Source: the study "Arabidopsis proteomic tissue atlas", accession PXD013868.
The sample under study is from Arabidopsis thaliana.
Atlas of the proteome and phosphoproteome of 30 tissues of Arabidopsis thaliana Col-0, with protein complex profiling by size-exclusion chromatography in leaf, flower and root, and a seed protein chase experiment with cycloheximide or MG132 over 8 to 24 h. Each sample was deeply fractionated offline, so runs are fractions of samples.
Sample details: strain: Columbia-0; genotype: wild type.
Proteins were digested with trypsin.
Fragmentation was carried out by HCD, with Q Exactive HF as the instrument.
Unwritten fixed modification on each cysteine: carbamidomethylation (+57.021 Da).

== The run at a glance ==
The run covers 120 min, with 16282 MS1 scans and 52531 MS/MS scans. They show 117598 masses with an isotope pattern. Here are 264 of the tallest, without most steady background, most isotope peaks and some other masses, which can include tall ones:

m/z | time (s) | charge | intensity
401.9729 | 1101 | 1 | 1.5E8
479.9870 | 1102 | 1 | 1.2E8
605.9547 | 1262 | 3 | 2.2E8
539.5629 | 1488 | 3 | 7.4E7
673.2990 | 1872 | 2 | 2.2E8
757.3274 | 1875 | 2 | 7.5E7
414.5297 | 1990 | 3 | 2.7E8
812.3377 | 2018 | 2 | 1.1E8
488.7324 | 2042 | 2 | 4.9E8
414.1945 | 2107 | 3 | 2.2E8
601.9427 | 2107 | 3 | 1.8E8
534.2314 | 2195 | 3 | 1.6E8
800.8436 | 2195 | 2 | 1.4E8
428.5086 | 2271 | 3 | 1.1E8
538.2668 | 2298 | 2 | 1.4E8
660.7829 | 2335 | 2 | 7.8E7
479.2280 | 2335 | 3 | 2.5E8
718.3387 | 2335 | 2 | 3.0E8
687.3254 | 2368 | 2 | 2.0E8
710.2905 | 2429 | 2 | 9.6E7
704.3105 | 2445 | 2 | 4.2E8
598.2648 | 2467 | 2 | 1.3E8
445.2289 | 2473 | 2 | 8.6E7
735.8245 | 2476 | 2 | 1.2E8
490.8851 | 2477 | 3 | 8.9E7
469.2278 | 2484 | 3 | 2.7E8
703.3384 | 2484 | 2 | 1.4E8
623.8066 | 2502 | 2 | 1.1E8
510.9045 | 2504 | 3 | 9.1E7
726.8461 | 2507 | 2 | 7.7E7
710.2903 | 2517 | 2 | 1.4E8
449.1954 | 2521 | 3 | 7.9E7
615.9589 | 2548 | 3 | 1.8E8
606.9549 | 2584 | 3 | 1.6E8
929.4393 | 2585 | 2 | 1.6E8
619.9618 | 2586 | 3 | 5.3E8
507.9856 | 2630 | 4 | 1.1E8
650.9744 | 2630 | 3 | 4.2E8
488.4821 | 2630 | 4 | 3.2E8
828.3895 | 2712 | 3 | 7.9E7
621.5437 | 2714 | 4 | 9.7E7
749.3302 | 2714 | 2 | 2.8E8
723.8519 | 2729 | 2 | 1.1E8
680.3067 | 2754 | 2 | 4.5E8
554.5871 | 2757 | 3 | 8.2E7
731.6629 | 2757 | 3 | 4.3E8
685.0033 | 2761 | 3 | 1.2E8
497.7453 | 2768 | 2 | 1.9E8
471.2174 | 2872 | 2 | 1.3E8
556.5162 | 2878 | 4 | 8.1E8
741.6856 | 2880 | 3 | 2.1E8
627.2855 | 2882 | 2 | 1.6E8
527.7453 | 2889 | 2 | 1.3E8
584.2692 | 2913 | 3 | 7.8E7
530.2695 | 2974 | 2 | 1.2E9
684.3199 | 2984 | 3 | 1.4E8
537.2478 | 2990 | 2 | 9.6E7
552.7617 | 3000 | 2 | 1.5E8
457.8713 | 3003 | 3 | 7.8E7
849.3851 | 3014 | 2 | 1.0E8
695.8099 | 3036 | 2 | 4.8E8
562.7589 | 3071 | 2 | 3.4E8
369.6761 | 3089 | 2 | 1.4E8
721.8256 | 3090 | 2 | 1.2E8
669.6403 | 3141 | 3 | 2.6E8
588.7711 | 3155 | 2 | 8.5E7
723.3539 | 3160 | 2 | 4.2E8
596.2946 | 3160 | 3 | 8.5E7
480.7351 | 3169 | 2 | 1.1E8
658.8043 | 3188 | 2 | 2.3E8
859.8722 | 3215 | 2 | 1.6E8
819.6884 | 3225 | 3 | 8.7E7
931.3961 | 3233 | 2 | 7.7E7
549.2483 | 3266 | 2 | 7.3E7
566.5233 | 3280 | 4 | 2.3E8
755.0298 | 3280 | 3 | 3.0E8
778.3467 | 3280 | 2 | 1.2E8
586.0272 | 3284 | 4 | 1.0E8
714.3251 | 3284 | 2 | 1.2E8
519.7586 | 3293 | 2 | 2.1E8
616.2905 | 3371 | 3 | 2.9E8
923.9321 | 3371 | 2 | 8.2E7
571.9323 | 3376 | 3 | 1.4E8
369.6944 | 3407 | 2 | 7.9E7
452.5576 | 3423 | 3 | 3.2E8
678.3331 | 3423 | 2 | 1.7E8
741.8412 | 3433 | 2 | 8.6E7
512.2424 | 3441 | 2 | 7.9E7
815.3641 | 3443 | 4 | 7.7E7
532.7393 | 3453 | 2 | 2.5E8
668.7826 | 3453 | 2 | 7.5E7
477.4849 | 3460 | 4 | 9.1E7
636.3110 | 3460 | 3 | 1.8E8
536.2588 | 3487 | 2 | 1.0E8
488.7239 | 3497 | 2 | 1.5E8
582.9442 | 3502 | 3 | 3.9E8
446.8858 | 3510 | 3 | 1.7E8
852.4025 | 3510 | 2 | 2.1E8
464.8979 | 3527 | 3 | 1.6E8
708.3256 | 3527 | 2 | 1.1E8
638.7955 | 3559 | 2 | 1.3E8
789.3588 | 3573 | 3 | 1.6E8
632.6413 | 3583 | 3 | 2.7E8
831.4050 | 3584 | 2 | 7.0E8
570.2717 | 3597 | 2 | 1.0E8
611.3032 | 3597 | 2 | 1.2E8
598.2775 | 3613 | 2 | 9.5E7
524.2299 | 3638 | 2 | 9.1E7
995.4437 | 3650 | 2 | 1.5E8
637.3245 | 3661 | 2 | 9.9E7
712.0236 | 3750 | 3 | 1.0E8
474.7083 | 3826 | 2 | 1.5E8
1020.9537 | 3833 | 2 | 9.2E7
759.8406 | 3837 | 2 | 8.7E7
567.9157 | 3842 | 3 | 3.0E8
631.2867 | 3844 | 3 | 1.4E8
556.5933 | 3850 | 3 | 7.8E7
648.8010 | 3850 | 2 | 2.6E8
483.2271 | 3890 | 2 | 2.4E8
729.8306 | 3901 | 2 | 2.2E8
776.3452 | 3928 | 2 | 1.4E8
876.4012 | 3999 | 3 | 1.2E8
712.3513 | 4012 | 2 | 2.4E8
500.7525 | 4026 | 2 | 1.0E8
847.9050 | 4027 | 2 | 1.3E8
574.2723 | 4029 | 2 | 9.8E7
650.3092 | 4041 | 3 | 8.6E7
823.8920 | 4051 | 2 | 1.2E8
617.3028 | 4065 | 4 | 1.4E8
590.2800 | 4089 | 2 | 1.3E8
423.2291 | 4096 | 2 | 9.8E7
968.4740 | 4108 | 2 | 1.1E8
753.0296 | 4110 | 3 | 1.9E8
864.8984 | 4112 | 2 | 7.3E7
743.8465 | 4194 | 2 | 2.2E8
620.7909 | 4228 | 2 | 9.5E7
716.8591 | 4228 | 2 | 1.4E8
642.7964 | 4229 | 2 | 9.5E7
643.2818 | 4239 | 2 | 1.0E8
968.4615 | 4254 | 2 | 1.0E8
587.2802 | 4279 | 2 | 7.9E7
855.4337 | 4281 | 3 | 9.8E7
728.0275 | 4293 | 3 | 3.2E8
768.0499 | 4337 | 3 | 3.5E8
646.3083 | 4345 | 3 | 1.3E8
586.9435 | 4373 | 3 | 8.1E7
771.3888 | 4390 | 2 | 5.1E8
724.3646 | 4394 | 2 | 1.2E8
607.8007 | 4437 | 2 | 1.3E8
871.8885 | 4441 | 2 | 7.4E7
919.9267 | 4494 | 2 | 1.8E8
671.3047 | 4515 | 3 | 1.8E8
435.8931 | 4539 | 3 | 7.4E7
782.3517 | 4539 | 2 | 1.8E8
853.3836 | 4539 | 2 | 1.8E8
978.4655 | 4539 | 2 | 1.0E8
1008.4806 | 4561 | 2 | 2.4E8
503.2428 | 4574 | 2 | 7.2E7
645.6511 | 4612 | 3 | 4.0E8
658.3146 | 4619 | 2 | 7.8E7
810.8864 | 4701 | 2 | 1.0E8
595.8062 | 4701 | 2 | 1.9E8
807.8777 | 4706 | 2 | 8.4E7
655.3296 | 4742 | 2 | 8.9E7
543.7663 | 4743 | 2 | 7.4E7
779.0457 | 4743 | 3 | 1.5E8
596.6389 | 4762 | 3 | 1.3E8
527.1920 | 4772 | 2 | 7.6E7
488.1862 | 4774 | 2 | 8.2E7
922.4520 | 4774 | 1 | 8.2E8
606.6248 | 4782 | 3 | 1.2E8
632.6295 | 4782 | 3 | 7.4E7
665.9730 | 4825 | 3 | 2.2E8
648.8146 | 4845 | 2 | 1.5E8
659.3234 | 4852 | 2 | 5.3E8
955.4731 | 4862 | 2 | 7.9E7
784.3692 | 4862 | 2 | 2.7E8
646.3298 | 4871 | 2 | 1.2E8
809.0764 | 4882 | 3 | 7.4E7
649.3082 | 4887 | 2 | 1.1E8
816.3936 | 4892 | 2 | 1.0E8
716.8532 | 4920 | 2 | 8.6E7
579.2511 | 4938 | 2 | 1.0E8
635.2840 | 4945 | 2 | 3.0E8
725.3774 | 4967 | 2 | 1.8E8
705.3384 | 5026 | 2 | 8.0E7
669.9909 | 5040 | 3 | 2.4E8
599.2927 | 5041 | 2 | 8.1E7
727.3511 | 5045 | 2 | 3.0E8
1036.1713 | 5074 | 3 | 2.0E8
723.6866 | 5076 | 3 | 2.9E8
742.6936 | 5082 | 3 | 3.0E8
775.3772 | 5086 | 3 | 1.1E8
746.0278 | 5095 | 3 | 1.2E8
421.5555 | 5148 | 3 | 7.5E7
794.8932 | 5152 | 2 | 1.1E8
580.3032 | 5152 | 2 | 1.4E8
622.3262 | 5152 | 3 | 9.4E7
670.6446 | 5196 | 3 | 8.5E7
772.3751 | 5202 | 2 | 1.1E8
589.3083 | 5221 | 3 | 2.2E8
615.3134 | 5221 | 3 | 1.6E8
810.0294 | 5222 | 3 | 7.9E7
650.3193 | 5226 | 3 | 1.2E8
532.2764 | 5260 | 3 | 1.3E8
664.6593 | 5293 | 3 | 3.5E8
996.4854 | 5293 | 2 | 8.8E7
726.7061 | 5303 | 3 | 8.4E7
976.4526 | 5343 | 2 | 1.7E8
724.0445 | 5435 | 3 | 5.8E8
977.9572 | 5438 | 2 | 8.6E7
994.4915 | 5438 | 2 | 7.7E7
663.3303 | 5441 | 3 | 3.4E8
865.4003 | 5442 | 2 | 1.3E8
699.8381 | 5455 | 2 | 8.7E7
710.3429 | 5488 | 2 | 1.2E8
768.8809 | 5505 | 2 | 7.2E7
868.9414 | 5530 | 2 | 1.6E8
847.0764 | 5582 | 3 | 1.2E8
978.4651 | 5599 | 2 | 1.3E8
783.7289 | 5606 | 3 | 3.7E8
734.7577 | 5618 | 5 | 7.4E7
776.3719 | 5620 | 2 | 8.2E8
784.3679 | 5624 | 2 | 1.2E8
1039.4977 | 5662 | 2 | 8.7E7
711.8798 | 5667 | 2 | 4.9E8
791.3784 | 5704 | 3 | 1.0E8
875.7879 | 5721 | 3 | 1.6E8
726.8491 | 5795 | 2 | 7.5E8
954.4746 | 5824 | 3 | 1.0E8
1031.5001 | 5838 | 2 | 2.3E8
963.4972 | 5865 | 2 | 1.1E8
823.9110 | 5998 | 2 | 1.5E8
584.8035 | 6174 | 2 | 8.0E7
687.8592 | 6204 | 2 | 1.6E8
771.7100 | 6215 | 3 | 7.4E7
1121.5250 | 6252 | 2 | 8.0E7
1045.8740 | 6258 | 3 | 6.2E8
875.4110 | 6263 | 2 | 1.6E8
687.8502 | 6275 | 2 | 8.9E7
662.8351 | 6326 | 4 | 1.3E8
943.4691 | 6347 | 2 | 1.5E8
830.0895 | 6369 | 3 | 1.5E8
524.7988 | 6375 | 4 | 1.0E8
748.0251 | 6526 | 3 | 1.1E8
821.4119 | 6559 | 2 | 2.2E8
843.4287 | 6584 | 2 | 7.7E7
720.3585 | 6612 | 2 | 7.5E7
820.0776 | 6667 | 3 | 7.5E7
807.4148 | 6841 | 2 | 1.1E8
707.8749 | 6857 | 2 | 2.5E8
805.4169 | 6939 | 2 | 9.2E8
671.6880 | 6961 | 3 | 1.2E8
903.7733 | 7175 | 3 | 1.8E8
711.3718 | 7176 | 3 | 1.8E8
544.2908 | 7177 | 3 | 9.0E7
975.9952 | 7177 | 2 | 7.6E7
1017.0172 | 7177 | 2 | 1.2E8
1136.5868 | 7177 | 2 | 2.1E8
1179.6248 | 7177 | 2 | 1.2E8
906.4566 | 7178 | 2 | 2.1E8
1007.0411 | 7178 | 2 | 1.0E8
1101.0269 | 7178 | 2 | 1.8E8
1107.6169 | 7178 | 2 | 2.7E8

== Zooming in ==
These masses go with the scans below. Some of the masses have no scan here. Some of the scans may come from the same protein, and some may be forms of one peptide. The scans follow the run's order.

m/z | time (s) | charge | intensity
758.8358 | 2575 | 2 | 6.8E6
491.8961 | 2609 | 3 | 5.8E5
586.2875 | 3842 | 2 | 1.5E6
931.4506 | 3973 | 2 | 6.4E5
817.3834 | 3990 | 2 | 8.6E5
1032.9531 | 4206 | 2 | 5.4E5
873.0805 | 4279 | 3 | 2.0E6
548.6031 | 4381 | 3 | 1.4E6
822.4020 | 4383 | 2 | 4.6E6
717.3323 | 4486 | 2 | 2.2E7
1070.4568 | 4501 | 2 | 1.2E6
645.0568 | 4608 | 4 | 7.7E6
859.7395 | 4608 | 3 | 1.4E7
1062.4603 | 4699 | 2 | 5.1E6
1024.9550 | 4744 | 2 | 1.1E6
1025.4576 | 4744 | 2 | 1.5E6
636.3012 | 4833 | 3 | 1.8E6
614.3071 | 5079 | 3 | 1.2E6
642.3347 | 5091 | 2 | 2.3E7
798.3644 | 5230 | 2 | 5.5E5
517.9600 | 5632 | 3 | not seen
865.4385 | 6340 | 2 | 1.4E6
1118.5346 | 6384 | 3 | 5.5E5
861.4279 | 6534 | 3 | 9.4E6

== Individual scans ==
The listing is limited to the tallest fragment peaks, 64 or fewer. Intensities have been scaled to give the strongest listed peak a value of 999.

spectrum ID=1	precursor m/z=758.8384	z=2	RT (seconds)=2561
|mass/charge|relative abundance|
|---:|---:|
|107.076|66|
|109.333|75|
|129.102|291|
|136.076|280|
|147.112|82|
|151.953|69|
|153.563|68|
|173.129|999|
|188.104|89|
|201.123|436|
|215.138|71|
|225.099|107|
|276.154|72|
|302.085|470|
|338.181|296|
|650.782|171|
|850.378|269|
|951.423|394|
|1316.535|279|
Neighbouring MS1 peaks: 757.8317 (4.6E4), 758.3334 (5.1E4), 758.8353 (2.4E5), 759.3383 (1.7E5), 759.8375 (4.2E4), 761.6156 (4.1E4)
Matched peaks: {"147.112": "y(1) +K", "850.378": "y(7)", "951.423": "y(8) +T", "1316.535": "y(11) +SDY", "201.123": "b(2) +SL", "129.102": "y(1)-H2O", "173.129": "a(2)", "136.076": "immonium Y"}
Best hit: SLSDYTTTEEQDK
Match probability: 90%
Other contenders: nothing close
Protein: hypothetical protein (AXX17_At2g42290, A0A178W0N5)

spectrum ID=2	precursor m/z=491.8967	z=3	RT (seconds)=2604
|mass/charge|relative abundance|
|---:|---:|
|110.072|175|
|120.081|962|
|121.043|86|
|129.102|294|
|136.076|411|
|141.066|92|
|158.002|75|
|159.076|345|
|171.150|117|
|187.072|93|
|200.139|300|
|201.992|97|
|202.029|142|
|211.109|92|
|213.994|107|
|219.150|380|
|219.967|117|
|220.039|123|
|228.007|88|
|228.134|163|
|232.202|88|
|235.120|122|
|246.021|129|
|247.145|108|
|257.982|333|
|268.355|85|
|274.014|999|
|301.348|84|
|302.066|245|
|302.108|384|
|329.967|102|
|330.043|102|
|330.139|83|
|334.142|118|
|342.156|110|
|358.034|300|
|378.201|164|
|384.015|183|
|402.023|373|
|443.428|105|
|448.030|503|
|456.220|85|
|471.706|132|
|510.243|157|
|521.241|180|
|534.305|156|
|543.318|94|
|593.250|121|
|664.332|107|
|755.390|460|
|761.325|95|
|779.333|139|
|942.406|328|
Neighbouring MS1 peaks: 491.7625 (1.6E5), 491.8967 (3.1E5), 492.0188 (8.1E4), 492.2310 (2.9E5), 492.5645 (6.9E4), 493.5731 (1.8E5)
Matched peaks: {"456.220": "y(4)", "942.406": "y(8)", "471.706": "y(8)++", "521.241": "y(9)++ +V", "187.072": "b(2) +DA", "334.142": "b(3) +F", "129.102": "y(1)-H2O", "761.325": "y(7)-H2O", "159.076": "a(2)", "110.072": "immonium H", "120.081": "immonium F", "136.076": "immonium Y"}
Best hit: DAFVVYQ(deam)GHHGDK
Match probability: 80%
Other contenders: nothing close
Protein: NADH dehydrogenase [ubiquinone] iron-sulfur protein 1, mitochondrial (EMB1467, Q9FGI6), if the peptide is right

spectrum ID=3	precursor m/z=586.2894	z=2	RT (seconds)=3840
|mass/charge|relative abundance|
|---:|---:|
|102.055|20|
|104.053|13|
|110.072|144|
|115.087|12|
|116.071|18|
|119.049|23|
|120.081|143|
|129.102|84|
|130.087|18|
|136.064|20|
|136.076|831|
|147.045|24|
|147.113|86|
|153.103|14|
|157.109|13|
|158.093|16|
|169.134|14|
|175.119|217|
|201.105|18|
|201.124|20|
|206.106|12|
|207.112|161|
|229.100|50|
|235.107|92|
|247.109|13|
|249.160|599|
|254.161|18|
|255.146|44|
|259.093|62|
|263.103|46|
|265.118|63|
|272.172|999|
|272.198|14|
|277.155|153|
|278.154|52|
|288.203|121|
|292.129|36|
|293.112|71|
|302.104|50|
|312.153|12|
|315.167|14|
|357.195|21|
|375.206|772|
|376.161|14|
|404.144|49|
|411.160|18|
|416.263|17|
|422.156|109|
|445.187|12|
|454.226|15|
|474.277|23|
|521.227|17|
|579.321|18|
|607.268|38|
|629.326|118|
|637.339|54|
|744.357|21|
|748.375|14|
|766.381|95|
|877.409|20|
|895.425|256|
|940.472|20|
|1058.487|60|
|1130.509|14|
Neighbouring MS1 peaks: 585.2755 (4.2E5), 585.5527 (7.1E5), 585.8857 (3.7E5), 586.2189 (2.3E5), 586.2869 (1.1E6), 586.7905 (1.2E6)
Matched peaks: {"147.113": "y(1) +K", "278.154": "y(2) +M", "375.206": "y(3) +P", "474.277": "y(4) +V", "637.339": "y(5) +Y", "766.381": "y(6) +E", "895.425": "y(7) +E", "1058.487": "y(8) +Y", "277.155": "b(2) +LY", "129.102": "y(1)-H2O", "130.087": "y(1)-NH3", "357.195": "y(3)-H2O", "748.375": "y(6)-H2O", "877.409": "y(7)-H2O", "249.160": "a(2)", "201.105": "internal-PM-CO", "229.100": "internal-PM", "259.093": "internal-EE", "265.118": "internal-YE-CO", "293.112": "internal-YE", "404.144": "internal-YEE-H2O", "422.156": "internal-YEE", "521.227": "internal-EEYV", "102.055": "immonium E", "104.053": "immonium M", "136.076": "immonium Y"}
Best hit: LYEEYVPMK
Match probability: 99%
Other contenders: nothing close
Protein: OVARIAN TUMOR DOMAIN-containing deubiquitinating enzyme 11 (OTU11, Q0V869)

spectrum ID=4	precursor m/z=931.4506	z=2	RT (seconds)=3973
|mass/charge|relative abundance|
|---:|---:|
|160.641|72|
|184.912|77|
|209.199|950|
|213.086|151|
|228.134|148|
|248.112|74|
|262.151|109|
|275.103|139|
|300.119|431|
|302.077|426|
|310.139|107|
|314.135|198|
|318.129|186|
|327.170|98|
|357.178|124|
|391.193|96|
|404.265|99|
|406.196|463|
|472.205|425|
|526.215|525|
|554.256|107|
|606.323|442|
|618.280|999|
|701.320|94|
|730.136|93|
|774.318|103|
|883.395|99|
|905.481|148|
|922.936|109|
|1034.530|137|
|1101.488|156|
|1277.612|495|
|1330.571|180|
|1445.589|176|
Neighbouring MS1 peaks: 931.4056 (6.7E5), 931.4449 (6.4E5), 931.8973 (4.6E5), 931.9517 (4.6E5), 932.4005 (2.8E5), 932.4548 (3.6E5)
Matched peaks: {"404.265": "y(3) +KTR", "606.323": "y(5) +SD", "905.481": "y(7) +WI", "1034.530": "y(8) +E", "1277.612": "y(10) +NE", "228.134": "b(2) +LN", "357.178": "b(3) +E", "472.205": "b(4) +D", "922.936": "precursor-NH3++"}
Best hit: LNEDINEEWISDKTR
Match probability: 99%
Other contenders: nothing close
Protein: NADH dehydrogenase [ubiquinone] iron-sulfur protein 1, mitochondrial (EMB1467, Q9FGI6)
Probable second peptide in the scan: STEVDGGDGGNFTAYESR, 2+, precursor 931.40. Ions: y(2) 262.151, b(3) 318.129, y(3) 391.193, y(4) 554.256, y(13) 1330.571, y(14) 1445.589

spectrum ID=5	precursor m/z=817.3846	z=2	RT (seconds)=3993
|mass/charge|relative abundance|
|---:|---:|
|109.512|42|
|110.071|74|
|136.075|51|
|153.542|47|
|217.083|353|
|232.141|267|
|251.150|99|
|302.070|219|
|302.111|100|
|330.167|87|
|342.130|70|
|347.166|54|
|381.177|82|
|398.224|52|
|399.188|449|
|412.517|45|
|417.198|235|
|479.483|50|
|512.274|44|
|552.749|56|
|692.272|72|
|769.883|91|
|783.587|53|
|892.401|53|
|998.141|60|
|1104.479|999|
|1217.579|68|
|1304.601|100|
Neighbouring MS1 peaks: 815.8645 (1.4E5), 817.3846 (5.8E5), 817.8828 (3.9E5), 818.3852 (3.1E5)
Matched peaks: {"232.141": "y(2) +GR", "347.166": "y(3) +N(deam)", "692.272": "y(6) +ETD", "892.401": "y(8) +TV", "1104.479": "y(10) +PD", "552.749": "y(10)++", "1217.579": "y(11) +L", "1304.601": "y(12) +S", "217.083": "b(2) +SE", "330.167": "b(3) +I", "417.198": "b(4) +S", "399.188": "b(4)-H2O", "512.274": "b(5)-H2O"}
Best hit: SEISLPDTVETDN(deam)GR
Match probability: 99%
Other contenders: nothing close
Protein: Protein phosphatase 2C 7 (HAB2, Q9LNP9)

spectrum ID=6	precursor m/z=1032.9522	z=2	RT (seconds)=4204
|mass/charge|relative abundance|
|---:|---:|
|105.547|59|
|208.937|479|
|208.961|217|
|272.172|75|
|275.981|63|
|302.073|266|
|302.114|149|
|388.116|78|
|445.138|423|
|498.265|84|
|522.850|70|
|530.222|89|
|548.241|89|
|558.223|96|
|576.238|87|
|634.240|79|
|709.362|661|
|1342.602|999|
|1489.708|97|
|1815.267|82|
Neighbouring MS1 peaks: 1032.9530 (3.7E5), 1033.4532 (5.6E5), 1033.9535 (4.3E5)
Matched peaks: {"272.172": "y(2) +PR", "498.265": "y(4) +PE", "709.362": "y(6) +PN", "1342.602": "y(13)", "576.238": "b(5)", "388.116": "b(3)-H2O", "445.138": "b(4)-H2O", "558.223": "b(5)-H2O", "548.241": "a(5)"}
Best hit: EEM(ox)GLFPGSGYGDPNPEPR
Match probability: 90%
Other contenders: nothing close
Protein: HNH endonuclease (At3g47490, A0A1I9LRA7)

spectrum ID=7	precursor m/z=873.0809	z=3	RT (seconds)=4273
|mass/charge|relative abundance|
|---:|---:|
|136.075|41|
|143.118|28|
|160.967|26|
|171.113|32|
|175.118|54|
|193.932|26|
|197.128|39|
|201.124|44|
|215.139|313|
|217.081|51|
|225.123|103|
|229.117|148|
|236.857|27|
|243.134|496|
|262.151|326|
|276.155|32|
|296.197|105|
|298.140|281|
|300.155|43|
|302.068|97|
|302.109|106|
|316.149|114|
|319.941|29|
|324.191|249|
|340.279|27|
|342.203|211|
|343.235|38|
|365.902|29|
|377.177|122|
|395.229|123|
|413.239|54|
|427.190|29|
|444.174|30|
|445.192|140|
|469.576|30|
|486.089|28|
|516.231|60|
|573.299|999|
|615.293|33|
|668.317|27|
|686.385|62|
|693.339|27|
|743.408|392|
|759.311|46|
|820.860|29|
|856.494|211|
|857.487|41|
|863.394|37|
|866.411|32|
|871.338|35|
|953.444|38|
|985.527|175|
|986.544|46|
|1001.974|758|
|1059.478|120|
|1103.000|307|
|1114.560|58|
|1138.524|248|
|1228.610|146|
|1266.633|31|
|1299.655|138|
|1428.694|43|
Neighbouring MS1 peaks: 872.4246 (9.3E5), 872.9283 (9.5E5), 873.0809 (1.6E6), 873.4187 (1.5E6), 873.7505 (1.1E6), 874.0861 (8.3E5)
Matched peaks: {"276.155": "y(2) +EK", "866.411": "y(15)++", "953.444": "y(17)++ +SS", "1001.974": "y(18)++ +P", "1059.478": "y(19)++ +D", "1103.000": "y(20)++ +S", "1138.524": "y(21)++ +A", "243.134": "b(2) +EL", "342.203": "b(3) +V", "413.239": "b(4) +A", "615.293": "b(6) +SD", "225.123": "b(2)-H2O", "324.191": "b(3)-H2O", "395.229": "b(4)-H2O", "215.139": "a(2)", "143.118": "internal-VA-CO", "171.113": "internal-VA", "201.124": "internal-VE-CO", "229.117": "internal-VE"}
Best hit: ELVASDPSSPQAAERDEIMESVEK
Match probability: 90%
Other contenders: nothing close
Protein: At4g08510 (At4g08510, O81469)
Probable second peptide in the scan: DTVEANEELGLPVDSR, 2+, precursor 872.42. Ions: y(1) 175.118, b(2) 217.081, y(2) 262.151, b(3) 316.149, y(3) 377.177, b(4) 445.192, b(5) 516.231, y(5) 573.299, y(6) 686.385, y(7) 743.408, b(7) 759.311, y(9) 985.527, y(11) 1228.610, y(12) 1299.655, y(13) 1428.694

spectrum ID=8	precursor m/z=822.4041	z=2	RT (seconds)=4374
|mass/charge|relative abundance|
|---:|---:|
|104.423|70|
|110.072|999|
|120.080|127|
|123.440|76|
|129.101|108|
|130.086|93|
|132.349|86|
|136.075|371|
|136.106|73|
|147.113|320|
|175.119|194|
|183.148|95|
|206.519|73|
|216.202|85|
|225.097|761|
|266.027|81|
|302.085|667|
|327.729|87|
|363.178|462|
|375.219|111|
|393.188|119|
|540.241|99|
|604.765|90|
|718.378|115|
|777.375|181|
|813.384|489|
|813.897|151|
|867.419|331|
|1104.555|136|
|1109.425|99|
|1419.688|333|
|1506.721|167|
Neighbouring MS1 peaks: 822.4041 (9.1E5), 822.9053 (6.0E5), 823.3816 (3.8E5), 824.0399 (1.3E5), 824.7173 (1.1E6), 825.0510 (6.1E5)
Matched peaks: {"147.113": "y(1) +K", "375.219": "y(3) +ID", "777.375": "y(6) +ICE", "1104.555": "y(9) +VID", "1419.688": "y(12) +SVE", "1506.721": "y(13) +S", "225.097": "b(2) +HS", "540.241": "b(5) +SVE", "867.419": "b(8) +VID", "129.101": "y(1)-H2O", "130.086": "y(1)-NH3", "393.188": "b(4)-H2O", "813.384": "precursor-H2O++", "813.897": "precursor-NH3++", "110.072": "immonium H"}
Best hit: HSSVEVIDICEIDK
Match probability: 90%
Other contenders: nothing close
Protein: Spermine synthase (SPMS, Q94BN2)

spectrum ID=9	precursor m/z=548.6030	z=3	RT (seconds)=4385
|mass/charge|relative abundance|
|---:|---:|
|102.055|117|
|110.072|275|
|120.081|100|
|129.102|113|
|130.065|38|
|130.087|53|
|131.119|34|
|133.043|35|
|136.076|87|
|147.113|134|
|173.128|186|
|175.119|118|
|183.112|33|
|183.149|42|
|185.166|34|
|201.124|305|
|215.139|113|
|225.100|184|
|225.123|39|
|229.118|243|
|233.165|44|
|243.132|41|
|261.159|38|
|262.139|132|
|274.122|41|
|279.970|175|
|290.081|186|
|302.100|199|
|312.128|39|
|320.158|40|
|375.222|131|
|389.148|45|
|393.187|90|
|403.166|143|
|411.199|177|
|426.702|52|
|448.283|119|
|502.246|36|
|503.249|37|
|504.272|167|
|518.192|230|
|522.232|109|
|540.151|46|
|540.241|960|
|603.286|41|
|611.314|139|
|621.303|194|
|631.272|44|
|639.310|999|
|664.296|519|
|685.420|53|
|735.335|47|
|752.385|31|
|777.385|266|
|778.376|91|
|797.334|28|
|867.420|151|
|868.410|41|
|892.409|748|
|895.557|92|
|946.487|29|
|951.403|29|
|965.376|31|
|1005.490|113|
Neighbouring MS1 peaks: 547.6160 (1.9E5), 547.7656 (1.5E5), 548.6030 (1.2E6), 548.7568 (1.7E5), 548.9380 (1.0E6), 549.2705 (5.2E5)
The same neutral mass as scan 8, in a different charge state and at about the same time. The peaks in common include scan 8's b(2), b(5), b(8), y(1), y(3) and y(6).
Matched peaks: {"147.113": "y(1) +K", "262.139": "y(2) +D", "375.222": "y(3) +I", "664.296": "y(5) +CE", "777.385": "y(6) +I", "892.409": "y(7) +D", "1005.490": "y(8) +I", "503.249": "y(8)++", "225.100": "b(2) +HS", "312.128": "b(3) +S", "411.199": "b(4) +V", "540.241": "b(5) +E", "639.310": "b(6) +V", "320.158": "b(6)++", "867.420": "b(8) +ID", "129.102": "y(1)-H2O", "130.087": "y(1)-NH3", "393.187": "b(4)-H2O", "522.232": "b(5)-H2O", "621.303": "b(6)-H2O", "611.314": "a(6)", "201.124": "internal-VE-CO", "215.139": "internal-EI-CO", "225.123": "internal-EI-H2O", "229.118": "internal-VE", "243.132": "internal-EI", "274.122": "internal-IC", "290.081": "internal-CE", "389.148": "internal-DIC", "403.166": "internal-ICE", "518.192": "internal-DICE", "102.055": "immonium E", "110.072": "immonium H", "133.043": "immonium C(cam)"}
Best hit: HSSVEVIDICEIDK
Match probability: 99%
Other contenders: nothing close
Protein: Spermine synthase (SPMS, Q94BN2)

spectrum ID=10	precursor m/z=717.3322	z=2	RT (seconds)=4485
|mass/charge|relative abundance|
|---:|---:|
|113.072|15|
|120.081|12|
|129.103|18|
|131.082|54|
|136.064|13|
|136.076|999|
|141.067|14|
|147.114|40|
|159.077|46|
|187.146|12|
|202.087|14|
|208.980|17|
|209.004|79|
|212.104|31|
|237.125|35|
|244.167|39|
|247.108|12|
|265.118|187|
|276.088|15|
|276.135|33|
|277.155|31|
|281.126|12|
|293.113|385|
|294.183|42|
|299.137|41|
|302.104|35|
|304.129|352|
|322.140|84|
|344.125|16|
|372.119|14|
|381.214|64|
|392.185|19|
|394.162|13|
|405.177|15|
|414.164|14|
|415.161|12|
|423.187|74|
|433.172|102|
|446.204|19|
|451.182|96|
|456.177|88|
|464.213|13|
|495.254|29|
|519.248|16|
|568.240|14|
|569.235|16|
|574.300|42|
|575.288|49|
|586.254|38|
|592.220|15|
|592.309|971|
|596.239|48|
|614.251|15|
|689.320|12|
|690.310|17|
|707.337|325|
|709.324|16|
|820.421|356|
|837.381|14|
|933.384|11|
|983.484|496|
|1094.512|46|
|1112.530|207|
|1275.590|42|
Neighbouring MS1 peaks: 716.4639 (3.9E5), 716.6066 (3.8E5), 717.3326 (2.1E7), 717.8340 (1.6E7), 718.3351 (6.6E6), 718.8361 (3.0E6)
Matched peaks: {"147.114": "y(1) +K", "294.183": "y(2) +F", "381.214": "y(3) +S", "495.254": "y(4) +N", "592.309": "y(5) +P", "707.337": "y(6) +D", "820.421": "y(7) +L", "983.484": "y(8) +Y", "1112.530": "y(9) +E", "1275.590": "y(10) +Y", "159.077": "b(2) +GT", "322.140": "b(3) +Y", "451.182": "b(4) +E", "614.251": "b(5) +Y", "129.103": "y(1)-H2O", "277.155": "y(2)-NH3", "574.300": "y(5)-H2O", "575.288": "y(5)-NH3", "689.320": "y(6)-H2O", "690.310": "y(6)-NH3", "1094.512": "y(9)-H2O", "141.067": "b(2)-H2O", "304.129": "b(3)-H2O", "433.172": "b(4)-H2O", "596.239": "b(5)-H2O", "709.324": "b(6)-H2O", "131.082": "a(2)", "423.187": "a(4)", "586.254": "a(5)", "212.104": "internal-PN", "237.125": "internal-TY-CO", "247.108": "internal-TY-H2O", "265.118": "internal-TY", "281.126": "internal-PNS-H2O", "293.113": "internal-YE", "299.137": "internal-PNS", "392.185": "internal-YLD", "394.162": "internal-TYE", "414.164": "internal-DPNS", "446.204": "internal-PNSF", "456.177": "internal-YEY", "120.081": "immonium F", "136.076": "immonium Y"}
Best hit: GTYEYLDPNSFK
Match probability: 99%
Other contenders: nothing close
Protein: Probable NOT transcription complex subunit VIP2 (VIP2, Q9FPW4)

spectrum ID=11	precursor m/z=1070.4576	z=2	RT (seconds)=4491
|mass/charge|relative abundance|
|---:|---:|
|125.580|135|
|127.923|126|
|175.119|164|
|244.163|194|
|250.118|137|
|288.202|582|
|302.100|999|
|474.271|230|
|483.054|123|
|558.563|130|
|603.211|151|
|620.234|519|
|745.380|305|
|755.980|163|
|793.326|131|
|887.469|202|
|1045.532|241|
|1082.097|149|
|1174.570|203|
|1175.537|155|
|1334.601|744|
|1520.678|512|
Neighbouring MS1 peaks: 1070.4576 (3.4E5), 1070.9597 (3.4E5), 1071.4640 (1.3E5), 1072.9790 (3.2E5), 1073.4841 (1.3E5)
Matched peaks: {"175.119": "y(1) +R", "288.202": "y(2) +L", "474.271": "y(4) +AD", "745.380": "y(7) +GVD", "887.469": "y(9) +AA", "1045.532": "y(11) +GT", "1174.570": "y(12) +E", "1334.601": "y(13) +C", "1520.678": "y(14) +W", "620.234": "b(6)", "603.211": "b(6)-NH3", "302.100": "internal-DAD"}
Best hit: M(ox)GSDNVWCEGTAAGVDADLR
Match probability: 90%
Other contenders: nothing close
Protein: NADH dehydrogenase [ubiquinone] iron-sulfur protein 1, mitochondrial (EMB1467, Q9FGI6)

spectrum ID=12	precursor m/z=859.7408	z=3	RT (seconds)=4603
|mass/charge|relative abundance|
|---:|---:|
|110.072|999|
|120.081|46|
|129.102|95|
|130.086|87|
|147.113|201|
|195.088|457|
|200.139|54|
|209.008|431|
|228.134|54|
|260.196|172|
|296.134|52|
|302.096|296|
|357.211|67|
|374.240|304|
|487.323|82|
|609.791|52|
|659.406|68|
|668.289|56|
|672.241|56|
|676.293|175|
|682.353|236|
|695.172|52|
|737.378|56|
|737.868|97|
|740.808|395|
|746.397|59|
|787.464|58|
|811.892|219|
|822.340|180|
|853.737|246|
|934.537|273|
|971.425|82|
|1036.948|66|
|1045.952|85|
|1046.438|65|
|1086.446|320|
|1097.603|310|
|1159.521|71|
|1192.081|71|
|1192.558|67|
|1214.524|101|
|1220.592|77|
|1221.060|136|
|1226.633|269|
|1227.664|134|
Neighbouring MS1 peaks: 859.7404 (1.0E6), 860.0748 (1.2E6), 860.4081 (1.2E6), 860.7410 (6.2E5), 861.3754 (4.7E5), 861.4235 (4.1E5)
Matched peaks: {"147.113": "y(1) +K", "260.196": "y(2) +L", "374.240": "y(3) +N", "487.323": "y(4) +L", "659.406": "y(6) +TA", "787.464": "y(7) +Q", "934.537": "y(8) +F", "1097.603": "y(9) +Y", "1226.633": "y(10) +E", "682.353": "y(11)++ +H", "746.397": "y(12)++ +Q", "1192.081": "y(20)++", "1220.592": "y(21)++ +G", "195.088": "b(2) +HG", "296.134": "b(3) +T", "672.241": "b(6) +CSE", "971.425": "b(9) +SVI", "1086.446": "b(10) +D", "1214.524": "b(11) +Q", "676.293": "b(12)++ +H", "740.808": "b(13)++ +E", "822.340": "b(14)++ +Y", "1045.952": "b(18)++", "1159.521": "b(20)++ +LN", "129.102": "y(1)-H2O", "130.086": "y(1)-NH3", "357.211": "y(3)-NH3", "737.378": "y(12)-H2O++", "737.868": "y(12)-NH3++", "1036.948": "b(18)-H2O++", "853.737": "precursor-H2O+++", "200.139": "internal-LN-CO", "228.134": "internal-LN", "110.072": "immonium H", "120.081": "immonium F"}
Best hit: HGTCSESVIDQHEYFQTALNLK
Match probability: 99%
Other contenders: nothing close
Protein: Ribonuclease 1 (RNS1, P42813)

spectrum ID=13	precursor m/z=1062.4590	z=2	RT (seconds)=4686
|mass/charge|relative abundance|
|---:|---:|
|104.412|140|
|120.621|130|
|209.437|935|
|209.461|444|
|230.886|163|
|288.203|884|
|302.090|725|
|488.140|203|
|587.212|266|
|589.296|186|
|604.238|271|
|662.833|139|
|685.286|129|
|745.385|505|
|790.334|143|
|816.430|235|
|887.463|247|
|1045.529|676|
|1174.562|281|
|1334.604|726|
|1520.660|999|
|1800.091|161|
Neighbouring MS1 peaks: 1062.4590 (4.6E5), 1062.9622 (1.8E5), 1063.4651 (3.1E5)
Against scan 11, this peptide measures about 16.00 Da lighter. Recurring here: scan 11's y(2), y(7), y(9), y(11), y(12), y(13) and y(14). Shifted by that mass: scan 11's b(6) to 604.238.
Matched peaks: {"288.203": "y(2) +LR", "589.296": "y(5) +DAD", "745.385": "y(7) +GV", "816.430": "y(8) +A", "887.463": "y(9) +A", "1045.529": "y(11) +GT", "1174.562": "y(12) +E", "1334.604": "y(13) +C", "1520.660": "y(14) +W", "604.238": "b(6)", "790.334": "b(7) +W", "488.140": "b(5)-NH3", "587.212": "b(6)-NH3"}
Best hit: MGSDNVWCEGTAAGVDADLR
Match probability: 90%
Other contenders: nothing close
Protein: NADH dehydrogenase [ubiquinone] iron-sulfur protein 1, mitochondrial (EMB1467, Q9FGI6)

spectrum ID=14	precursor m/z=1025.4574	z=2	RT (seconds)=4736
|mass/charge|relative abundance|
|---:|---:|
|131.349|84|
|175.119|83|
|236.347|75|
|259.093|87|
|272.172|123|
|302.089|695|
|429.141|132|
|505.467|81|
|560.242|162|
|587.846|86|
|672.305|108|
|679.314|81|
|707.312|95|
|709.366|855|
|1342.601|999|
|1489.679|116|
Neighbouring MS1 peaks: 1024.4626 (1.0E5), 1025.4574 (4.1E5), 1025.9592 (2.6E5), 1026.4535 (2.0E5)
Matched peaks: {"175.119": "y(1) +R", "272.172": "y(2) +P", "709.366": "y(6)", "1342.601": "y(13)", "1489.679": "y(14) +F", "259.093": "b(2) +EE", "560.242": "b(5) +MGL", "707.312": "b(6) +F", "429.141": "b(4)-H2O", "679.314": "a(6)"}
Best hit: EEMGLFPGSGYGDPNPEPR with an M+1 precursor
Match probability: 90%
Other contenders: nothing close
Protein: HNH endonuclease (At3g47490, A0A1I9LRA7)

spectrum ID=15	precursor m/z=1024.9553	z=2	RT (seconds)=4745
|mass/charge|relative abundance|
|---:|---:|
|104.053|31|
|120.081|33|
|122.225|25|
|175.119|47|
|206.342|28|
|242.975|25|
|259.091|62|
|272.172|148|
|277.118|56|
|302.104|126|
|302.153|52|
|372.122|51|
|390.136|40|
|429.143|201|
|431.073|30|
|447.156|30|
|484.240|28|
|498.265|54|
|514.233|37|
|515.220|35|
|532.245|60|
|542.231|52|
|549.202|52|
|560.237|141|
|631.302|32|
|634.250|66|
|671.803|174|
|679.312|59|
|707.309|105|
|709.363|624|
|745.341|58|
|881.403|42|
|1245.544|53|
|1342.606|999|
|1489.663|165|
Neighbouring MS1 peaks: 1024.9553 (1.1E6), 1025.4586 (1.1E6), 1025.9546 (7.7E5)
Against scan 6, the neutral mass is about 15.99 Da lighter. Recurring here: that scan's y(2), y(4), y(6) and y(13). Moved by the same mass: scan 6's b(5) to 560.237.
Matched peaks: {"175.119": "y(1) +R", "272.172": "y(2) +P", "498.265": "y(4) +PE", "709.363": "y(6) +PN", "881.403": "y(8) +GD", "1245.544": "y(12)", "1342.606": "y(13) +P", "671.803": "y(13)++", "1489.663": "y(14) +F", "745.341": "y(14)++", "259.091": "b(2) +EE", "390.136": "b(3) +M", "447.156": "b(4) +G", "560.237": "b(5) +L", "707.309": "b(6) +F", "514.233": "y(9)-NH3++", "372.122": "b(3)-H2O", "429.143": "b(4)-H2O", "542.231": "b(5)-H2O", "532.245": "a(5)", "679.312": "a(6)", "302.153": "internal-MGL", "104.053": "immonium M", "120.081": "immonium F"}
Best hit: EEMGLFPGSGYGDPNPEPR
Match probability: 99%
Other contenders: nothing close
Protein: HNH endonuclease (At3g47490, A0A1I9LRA7)

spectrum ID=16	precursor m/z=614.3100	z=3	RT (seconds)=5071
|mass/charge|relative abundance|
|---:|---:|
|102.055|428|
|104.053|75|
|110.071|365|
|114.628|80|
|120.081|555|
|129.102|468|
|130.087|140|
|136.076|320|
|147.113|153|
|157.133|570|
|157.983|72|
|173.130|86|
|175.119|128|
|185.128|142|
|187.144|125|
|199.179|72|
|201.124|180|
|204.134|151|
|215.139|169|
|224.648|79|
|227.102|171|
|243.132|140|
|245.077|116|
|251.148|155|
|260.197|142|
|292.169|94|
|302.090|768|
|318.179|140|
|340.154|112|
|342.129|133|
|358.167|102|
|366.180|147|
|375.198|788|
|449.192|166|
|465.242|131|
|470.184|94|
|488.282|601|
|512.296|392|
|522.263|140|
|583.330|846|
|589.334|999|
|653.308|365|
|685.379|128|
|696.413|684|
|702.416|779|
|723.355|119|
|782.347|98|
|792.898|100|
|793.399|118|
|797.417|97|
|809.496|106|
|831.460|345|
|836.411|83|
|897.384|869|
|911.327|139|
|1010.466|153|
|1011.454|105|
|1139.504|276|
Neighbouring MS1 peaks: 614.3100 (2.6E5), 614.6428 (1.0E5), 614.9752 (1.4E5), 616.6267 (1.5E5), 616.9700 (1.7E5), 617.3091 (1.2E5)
Matched peaks: {"147.113": "y(1) +K", "204.134": "y(2) +G", "318.179": "y(3) +N", "375.198": "y(4) +G", "488.282": "y(5) +L", "589.334": "y(6) +T", "702.416": "y(7) +L", "831.460": "y(8) +E", "251.148": "b(2) +IH", "366.180": "b(3) +D", "465.242": "b(4) +V", "522.263": "b(5) +G", "653.308": "b(6) +M", "782.347": "b(7) +E", "897.384": "b(8) +D", "449.192": "b(8)++", "1010.466": "b(9) +L", "1139.504": "b(10) +E", "129.102": "y(1)-H2O", "130.087": "y(1)-NH3", "358.167": "y(4)-NH3", "685.379": "y(7)-NH3", "187.144": "internal-LT-CO", "215.139": "internal-LT", "243.132": "internal-LE", "245.077": "internal-ED", "102.055": "immonium E", "104.053": "immonium M", "110.071": "immonium H"}
Best hit: IHDVGMEDLELTLGNGK
Match probability: 99%
Other contenders: nothing close
Protein: Protein BRASSINAZOLE-RESISTANT 1 (BZR1, Q8S307)

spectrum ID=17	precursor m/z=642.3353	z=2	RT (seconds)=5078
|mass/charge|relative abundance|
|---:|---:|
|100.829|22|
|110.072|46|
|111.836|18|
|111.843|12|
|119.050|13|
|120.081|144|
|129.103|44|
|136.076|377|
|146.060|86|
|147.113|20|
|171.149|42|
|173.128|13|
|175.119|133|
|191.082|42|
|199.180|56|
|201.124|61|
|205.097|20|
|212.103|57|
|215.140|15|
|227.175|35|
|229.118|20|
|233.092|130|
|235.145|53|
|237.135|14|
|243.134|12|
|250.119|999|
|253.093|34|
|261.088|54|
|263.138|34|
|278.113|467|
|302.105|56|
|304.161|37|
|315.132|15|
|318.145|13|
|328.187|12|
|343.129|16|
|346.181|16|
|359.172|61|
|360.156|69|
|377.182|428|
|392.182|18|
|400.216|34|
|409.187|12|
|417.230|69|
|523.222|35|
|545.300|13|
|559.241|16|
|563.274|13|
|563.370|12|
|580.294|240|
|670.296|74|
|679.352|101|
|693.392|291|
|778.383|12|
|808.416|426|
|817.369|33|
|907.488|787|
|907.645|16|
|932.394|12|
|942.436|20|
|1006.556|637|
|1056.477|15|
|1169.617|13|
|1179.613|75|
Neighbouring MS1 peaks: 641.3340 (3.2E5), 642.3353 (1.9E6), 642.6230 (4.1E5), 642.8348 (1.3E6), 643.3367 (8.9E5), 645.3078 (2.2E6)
Matched peaks: {"175.119": "y(1) +R", "304.161": "y(2) +E", "693.392": "y(5) +LYL", "808.416": "y(6) +D", "907.488": "y(7) +V", "1006.556": "y(8) +V", "1169.617": "y(9) +Y", "278.113": "b(2) +NY", "377.182": "b(3) +V", "400.216": "y(3)-NH3", "261.088": "b(2)-NH3", "359.172": "b(3)-H2O", "360.156": "b(3)-NH3", "250.119": "a(2)", "201.124": "internal-DL-CO", "215.140": "internal-LE-CO", "229.118": "internal-DL", "235.145": "internal-YV-CO", "243.134": "internal-LE", "263.138": "internal-YV", "328.187": "internal-VDL", "392.182": "internal-DLY", "136.076": "immonium Y"}
Best hit: NYVVDLYLER
Match probability: 99%
Other contenders: nothing close
Protein: Probable ribose-5-phosphate isomerase 1 (RPI1, Q9C998)
Probable second peptide in the scan: DHGVNFFDNAEVYANGR, 3+, precursor 642.29. Ions: b(2) 253.093, y(3) 346.181, b(5) 523.222, b(6) 670.296, y(6) 679.352, b(8) 932.394

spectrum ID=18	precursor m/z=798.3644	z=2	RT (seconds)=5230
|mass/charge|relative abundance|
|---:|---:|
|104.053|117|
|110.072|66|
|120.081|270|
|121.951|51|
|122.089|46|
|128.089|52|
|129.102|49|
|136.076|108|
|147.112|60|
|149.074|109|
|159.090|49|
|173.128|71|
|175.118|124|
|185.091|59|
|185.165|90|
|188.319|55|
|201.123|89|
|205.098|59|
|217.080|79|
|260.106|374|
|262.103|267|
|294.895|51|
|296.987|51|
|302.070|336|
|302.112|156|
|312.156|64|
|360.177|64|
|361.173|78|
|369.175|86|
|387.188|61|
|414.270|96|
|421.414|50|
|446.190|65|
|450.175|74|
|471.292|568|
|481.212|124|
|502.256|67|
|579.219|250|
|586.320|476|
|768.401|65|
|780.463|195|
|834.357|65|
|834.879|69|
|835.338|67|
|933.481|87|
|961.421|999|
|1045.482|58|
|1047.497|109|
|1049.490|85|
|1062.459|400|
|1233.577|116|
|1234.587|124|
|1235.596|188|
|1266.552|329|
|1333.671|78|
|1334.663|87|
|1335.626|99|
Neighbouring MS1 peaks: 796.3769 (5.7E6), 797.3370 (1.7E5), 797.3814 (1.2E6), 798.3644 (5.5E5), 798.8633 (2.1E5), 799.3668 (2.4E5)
Matched peaks: {"175.118": "y(1) +R", "450.175": "y(3) +CN(deam)", "579.219": "y(4) +E", "961.421": "y(7) +PWV", "481.212": "y(7)++", "1062.459": "y(8) +T", "1266.552": "y(10) +GF", "217.080": "b(2) +ES", "387.188": "b(4) +IG", "312.156": "b(3)-H2O", "369.175": "b(4)-H2O", "120.081": "immonium F", "159.090": "immonium W"}
Best hit: ESIGFTPWVECN(deam)R
Match probability: 99%
Other contenders: nothing close
Protein: Ribonuclease 1 (RNS1, P42813)

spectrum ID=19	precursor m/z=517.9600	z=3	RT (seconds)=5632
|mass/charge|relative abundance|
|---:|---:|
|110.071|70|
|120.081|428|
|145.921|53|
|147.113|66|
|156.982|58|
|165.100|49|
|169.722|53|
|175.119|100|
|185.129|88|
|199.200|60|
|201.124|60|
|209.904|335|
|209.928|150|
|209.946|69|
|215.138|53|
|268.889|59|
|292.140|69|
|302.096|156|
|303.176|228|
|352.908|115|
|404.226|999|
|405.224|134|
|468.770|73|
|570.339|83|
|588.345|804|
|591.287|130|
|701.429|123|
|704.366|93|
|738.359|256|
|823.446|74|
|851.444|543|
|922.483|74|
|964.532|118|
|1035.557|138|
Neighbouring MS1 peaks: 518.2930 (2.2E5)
Matched peaks: {"175.119": "y(1) +R", "303.176": "y(3) +GA", "404.226": "y(4) +T", "588.345": "y(6) +AL", "701.429": "y(7) +L", "405.224": "b(4)", "704.366": "b(7) +LGE", "851.444": "b(8) +F", "964.532": "b(9) +L", "1035.557": "b(10) +A", "570.339": "y(6)-H2O", "823.446": "a(8)", "185.129": "internal-LA", "215.138": "internal-LT", "292.140": "internal-PGH", "591.287": "internal-PGHLGE", "110.071": "immonium H", "120.081": "immonium F"}
Best hit: LPGHLGEFLALTGAR
Match probability: 99%
Other contenders: nothing close
Protein: 3-hydroxyisobutyryl-CoA hydrolase-like protein 5 (At1g06550, Q9SHJ8)

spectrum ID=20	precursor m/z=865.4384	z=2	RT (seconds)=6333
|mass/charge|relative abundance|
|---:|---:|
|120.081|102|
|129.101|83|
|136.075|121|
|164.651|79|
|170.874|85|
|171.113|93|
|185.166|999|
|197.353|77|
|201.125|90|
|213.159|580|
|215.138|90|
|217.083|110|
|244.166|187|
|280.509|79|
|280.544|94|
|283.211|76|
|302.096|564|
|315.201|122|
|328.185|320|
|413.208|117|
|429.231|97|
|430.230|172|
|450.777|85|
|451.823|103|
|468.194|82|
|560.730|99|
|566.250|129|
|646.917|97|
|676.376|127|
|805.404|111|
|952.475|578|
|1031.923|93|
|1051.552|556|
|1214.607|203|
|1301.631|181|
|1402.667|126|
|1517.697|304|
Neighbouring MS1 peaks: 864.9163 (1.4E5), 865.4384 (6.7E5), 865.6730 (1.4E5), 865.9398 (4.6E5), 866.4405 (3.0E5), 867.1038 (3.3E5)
Matched peaks: {"244.166": "y(2) +PK", "315.201": "y(3) +A", "430.230": "y(4) +D", "676.376": "y(6) +FV", "805.404": "y(7) +E", "952.475": "y(8) +F", "1051.552": "y(9) +V", "1214.607": "y(10) +Y", "1301.631": "y(11) +S", "1402.667": "y(12) +T", "1517.697": "y(13) +D", "213.159": "b(2) +VI", "328.185": "b(3) +D", "429.231": "b(4) +T", "129.101": "y(1)-H2O", "413.208": "y(4)-NH3", "185.166": "a(2)", "120.081": "immonium F", "136.075": "immonium Y"}
Best hit: VIDTSYVFEFVDAPK
Match probability: 99%
Other contenders: nothing close
Protein: Small RNA degrading nuclease 3 (SDN3, Q8RXK2)

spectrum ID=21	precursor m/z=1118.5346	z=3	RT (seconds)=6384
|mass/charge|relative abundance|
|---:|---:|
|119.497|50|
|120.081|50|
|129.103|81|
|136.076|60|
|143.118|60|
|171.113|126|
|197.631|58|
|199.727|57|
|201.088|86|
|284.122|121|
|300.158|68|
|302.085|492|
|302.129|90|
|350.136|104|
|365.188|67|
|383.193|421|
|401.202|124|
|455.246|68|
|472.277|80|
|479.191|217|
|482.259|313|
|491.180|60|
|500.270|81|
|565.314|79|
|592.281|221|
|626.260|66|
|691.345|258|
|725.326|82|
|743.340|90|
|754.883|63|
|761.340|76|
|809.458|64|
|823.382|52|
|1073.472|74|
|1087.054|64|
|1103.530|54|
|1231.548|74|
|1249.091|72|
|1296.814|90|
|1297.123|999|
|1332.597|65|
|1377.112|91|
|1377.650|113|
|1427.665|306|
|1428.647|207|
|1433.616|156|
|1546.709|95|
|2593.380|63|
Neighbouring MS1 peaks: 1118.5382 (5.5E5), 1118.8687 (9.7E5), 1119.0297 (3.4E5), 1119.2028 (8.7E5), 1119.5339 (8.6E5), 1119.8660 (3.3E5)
Matched peaks: {"809.458": "y(7)", "1297.123": "y(22)++", "1427.665": "y(24)++ +TC", "171.113": "b(2) +VA", "300.158": "b(3) +E", "401.202": "b(4) +T", "500.270": "b(5) +V", "761.340": "b(7) +TC", "129.103": "y(1)-H2O", "383.193": "b(4)-H2O", "482.259": "b(5)-H2O", "743.340": "b(7)-H2O", "143.118": "a(2)", "472.277": "a(5)", "201.088": "internal-AE", "120.081": "immonium F", "136.076": "immonium Y"}
Best hit: VAETVTCPPANTLFHEQYNQEDLMSAFLK
Match probability: 90%
Other contenders: nothing close
Protein: Two-component response regulator ARR2 (ARR2, Q9ZWJ9)

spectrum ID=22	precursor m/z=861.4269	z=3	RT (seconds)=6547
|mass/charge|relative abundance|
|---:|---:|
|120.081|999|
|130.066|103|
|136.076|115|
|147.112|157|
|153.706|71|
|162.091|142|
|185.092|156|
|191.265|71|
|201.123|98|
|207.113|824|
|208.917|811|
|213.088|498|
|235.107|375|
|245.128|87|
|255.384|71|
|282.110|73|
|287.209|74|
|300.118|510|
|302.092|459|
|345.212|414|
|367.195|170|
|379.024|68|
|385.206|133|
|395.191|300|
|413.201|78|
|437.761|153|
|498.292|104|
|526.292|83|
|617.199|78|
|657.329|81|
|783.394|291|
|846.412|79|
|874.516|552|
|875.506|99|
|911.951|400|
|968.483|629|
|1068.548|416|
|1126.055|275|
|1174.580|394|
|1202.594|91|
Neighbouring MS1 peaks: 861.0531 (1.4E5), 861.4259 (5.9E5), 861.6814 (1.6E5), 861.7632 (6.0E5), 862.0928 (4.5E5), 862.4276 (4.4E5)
Matched peaks: {"147.112": "y(1) +K", "345.212": "y(3) +PT", "874.516": "y(7)", "437.761": "y(7)++", "846.412": "y(14)++", "911.951": "y(15)++ +M", "968.483": "y(16)++ +L", "1068.548": "y(18)++ +SI", "1126.055": "y(19)++ +D", "1174.580": "y(20)++ +P", "783.394": "y(20)+++", "235.107": "b(2) +FS", "1202.594": "y(10)-NH3", "207.113": "a(2)", "185.092": "internal-SP", "201.123": "internal-SI", "213.088": "internal-PD", "282.110": "internal-SPD-H2O", "300.118": "internal-SPD", "413.201": "internal-PDSI", "657.329": "internal-PDSILM", "120.081": "immonium F", "136.076": "immonium Y"}
Best hit: FSPDSILMLTEEETDPYRIPTK
Match probability: 90%
Other contenders: nothing close
Protein: Metacaspase-1 (AMC1, Q7XJE6)

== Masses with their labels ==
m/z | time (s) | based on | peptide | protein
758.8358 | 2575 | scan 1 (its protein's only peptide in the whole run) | SLSDYTTTEEQDK | hypothetical protein (A0A178W0N5) (rests on one peptide)
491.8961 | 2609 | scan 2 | DAFVVYQ(deam)GHHGDK (uncertain) | EMB1467, if the peptide is right
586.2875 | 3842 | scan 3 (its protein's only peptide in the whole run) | LYEEYVPMK | OTU11 (rests on one peptide)
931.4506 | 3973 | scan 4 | LNEDINEEWISDKTR | EMB1467
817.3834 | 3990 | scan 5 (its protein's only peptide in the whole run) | SEISLPDTVETDN(deam)GR | HAB2 (rests on one peptide)
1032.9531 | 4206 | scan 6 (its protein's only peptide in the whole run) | EEM(ox)GLFPGSGYGDPNPEPR | HNH endonuclease (A0A1I9LRA7) (rests on one peptide)
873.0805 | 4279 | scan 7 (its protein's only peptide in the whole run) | ELVASDPSSPQAAERDEIMESVEK | At4g08510 (O81469) (rests on one peptide)
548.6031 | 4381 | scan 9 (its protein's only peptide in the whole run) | HSSVEVIDICEIDK | SPMS (rests on one peptide)
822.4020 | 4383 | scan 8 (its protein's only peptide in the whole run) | HSSVEVIDICEIDK | SPMS (rests on one peptide)
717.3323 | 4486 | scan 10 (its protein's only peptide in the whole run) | GTYEYLDPNSFK | VIP2 (rests on one peptide)
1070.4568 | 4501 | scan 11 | M(ox)GSDNVWCEGTAAGVDADLR | EMB1467
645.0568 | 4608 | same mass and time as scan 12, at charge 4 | HGTCSESVIDQHEYFQTALNLK | RNS1
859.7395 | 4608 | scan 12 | HGTCSESVIDQHEYFQTALNLK | RNS1
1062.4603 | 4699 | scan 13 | MGSDNVWCEGTAAGVDADLR | EMB1467
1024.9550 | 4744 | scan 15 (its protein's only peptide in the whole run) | EEMGLFPGSGYGDPNPEPR | HNH endonuclease (A0A1I9LRA7) (rests on one peptide)
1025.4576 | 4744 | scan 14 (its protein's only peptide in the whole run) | EEMGLFPGSGYGDPNPEPR with an M+1 precursor | HNH endonuclease (A0A1I9LRA7) (rests on one peptide)
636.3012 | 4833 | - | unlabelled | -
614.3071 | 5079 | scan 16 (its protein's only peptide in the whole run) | IHDVGMEDLELTLGNGK | BZR1 (rests on one peptide)
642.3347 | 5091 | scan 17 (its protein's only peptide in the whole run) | NYVVDLYLER | RPI1 (rests on one peptide)
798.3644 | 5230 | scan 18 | ESIGFTPWVECN(deam)R | RNS1
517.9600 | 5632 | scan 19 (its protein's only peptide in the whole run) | LPGHLGEFLALTGAR | At1g06550 (rests on one peptide)
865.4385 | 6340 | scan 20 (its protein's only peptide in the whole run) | VIDTSYVFEFVDAPK | SDN3 (rests on one peptide)
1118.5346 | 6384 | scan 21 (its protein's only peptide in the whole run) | VAETVTCPPANTLFHEQYNQEDLMSAFLK | ARR2 (rests on one peptide)
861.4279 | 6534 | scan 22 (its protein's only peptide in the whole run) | FSPDSILMLTEEETDPYRIPTK | AMC1 (rests on one peptide)

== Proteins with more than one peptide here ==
- Scans 4, 11 and 13: 2 peptides of NADH dehydrogenase [ubiquinone] iron-sulfur protein 1, mitochondrial (EMB1467, Q9FGI6). These scans cover residues 319-333 and 403-422 of its 748 residues. Scan 2 may belong here too.
- Scans 12 and 18: 2 peptides of Ribonuclease 1 (RNS1, P42813). These scans cover residues 123-144 and 176-188 of its 230 residues.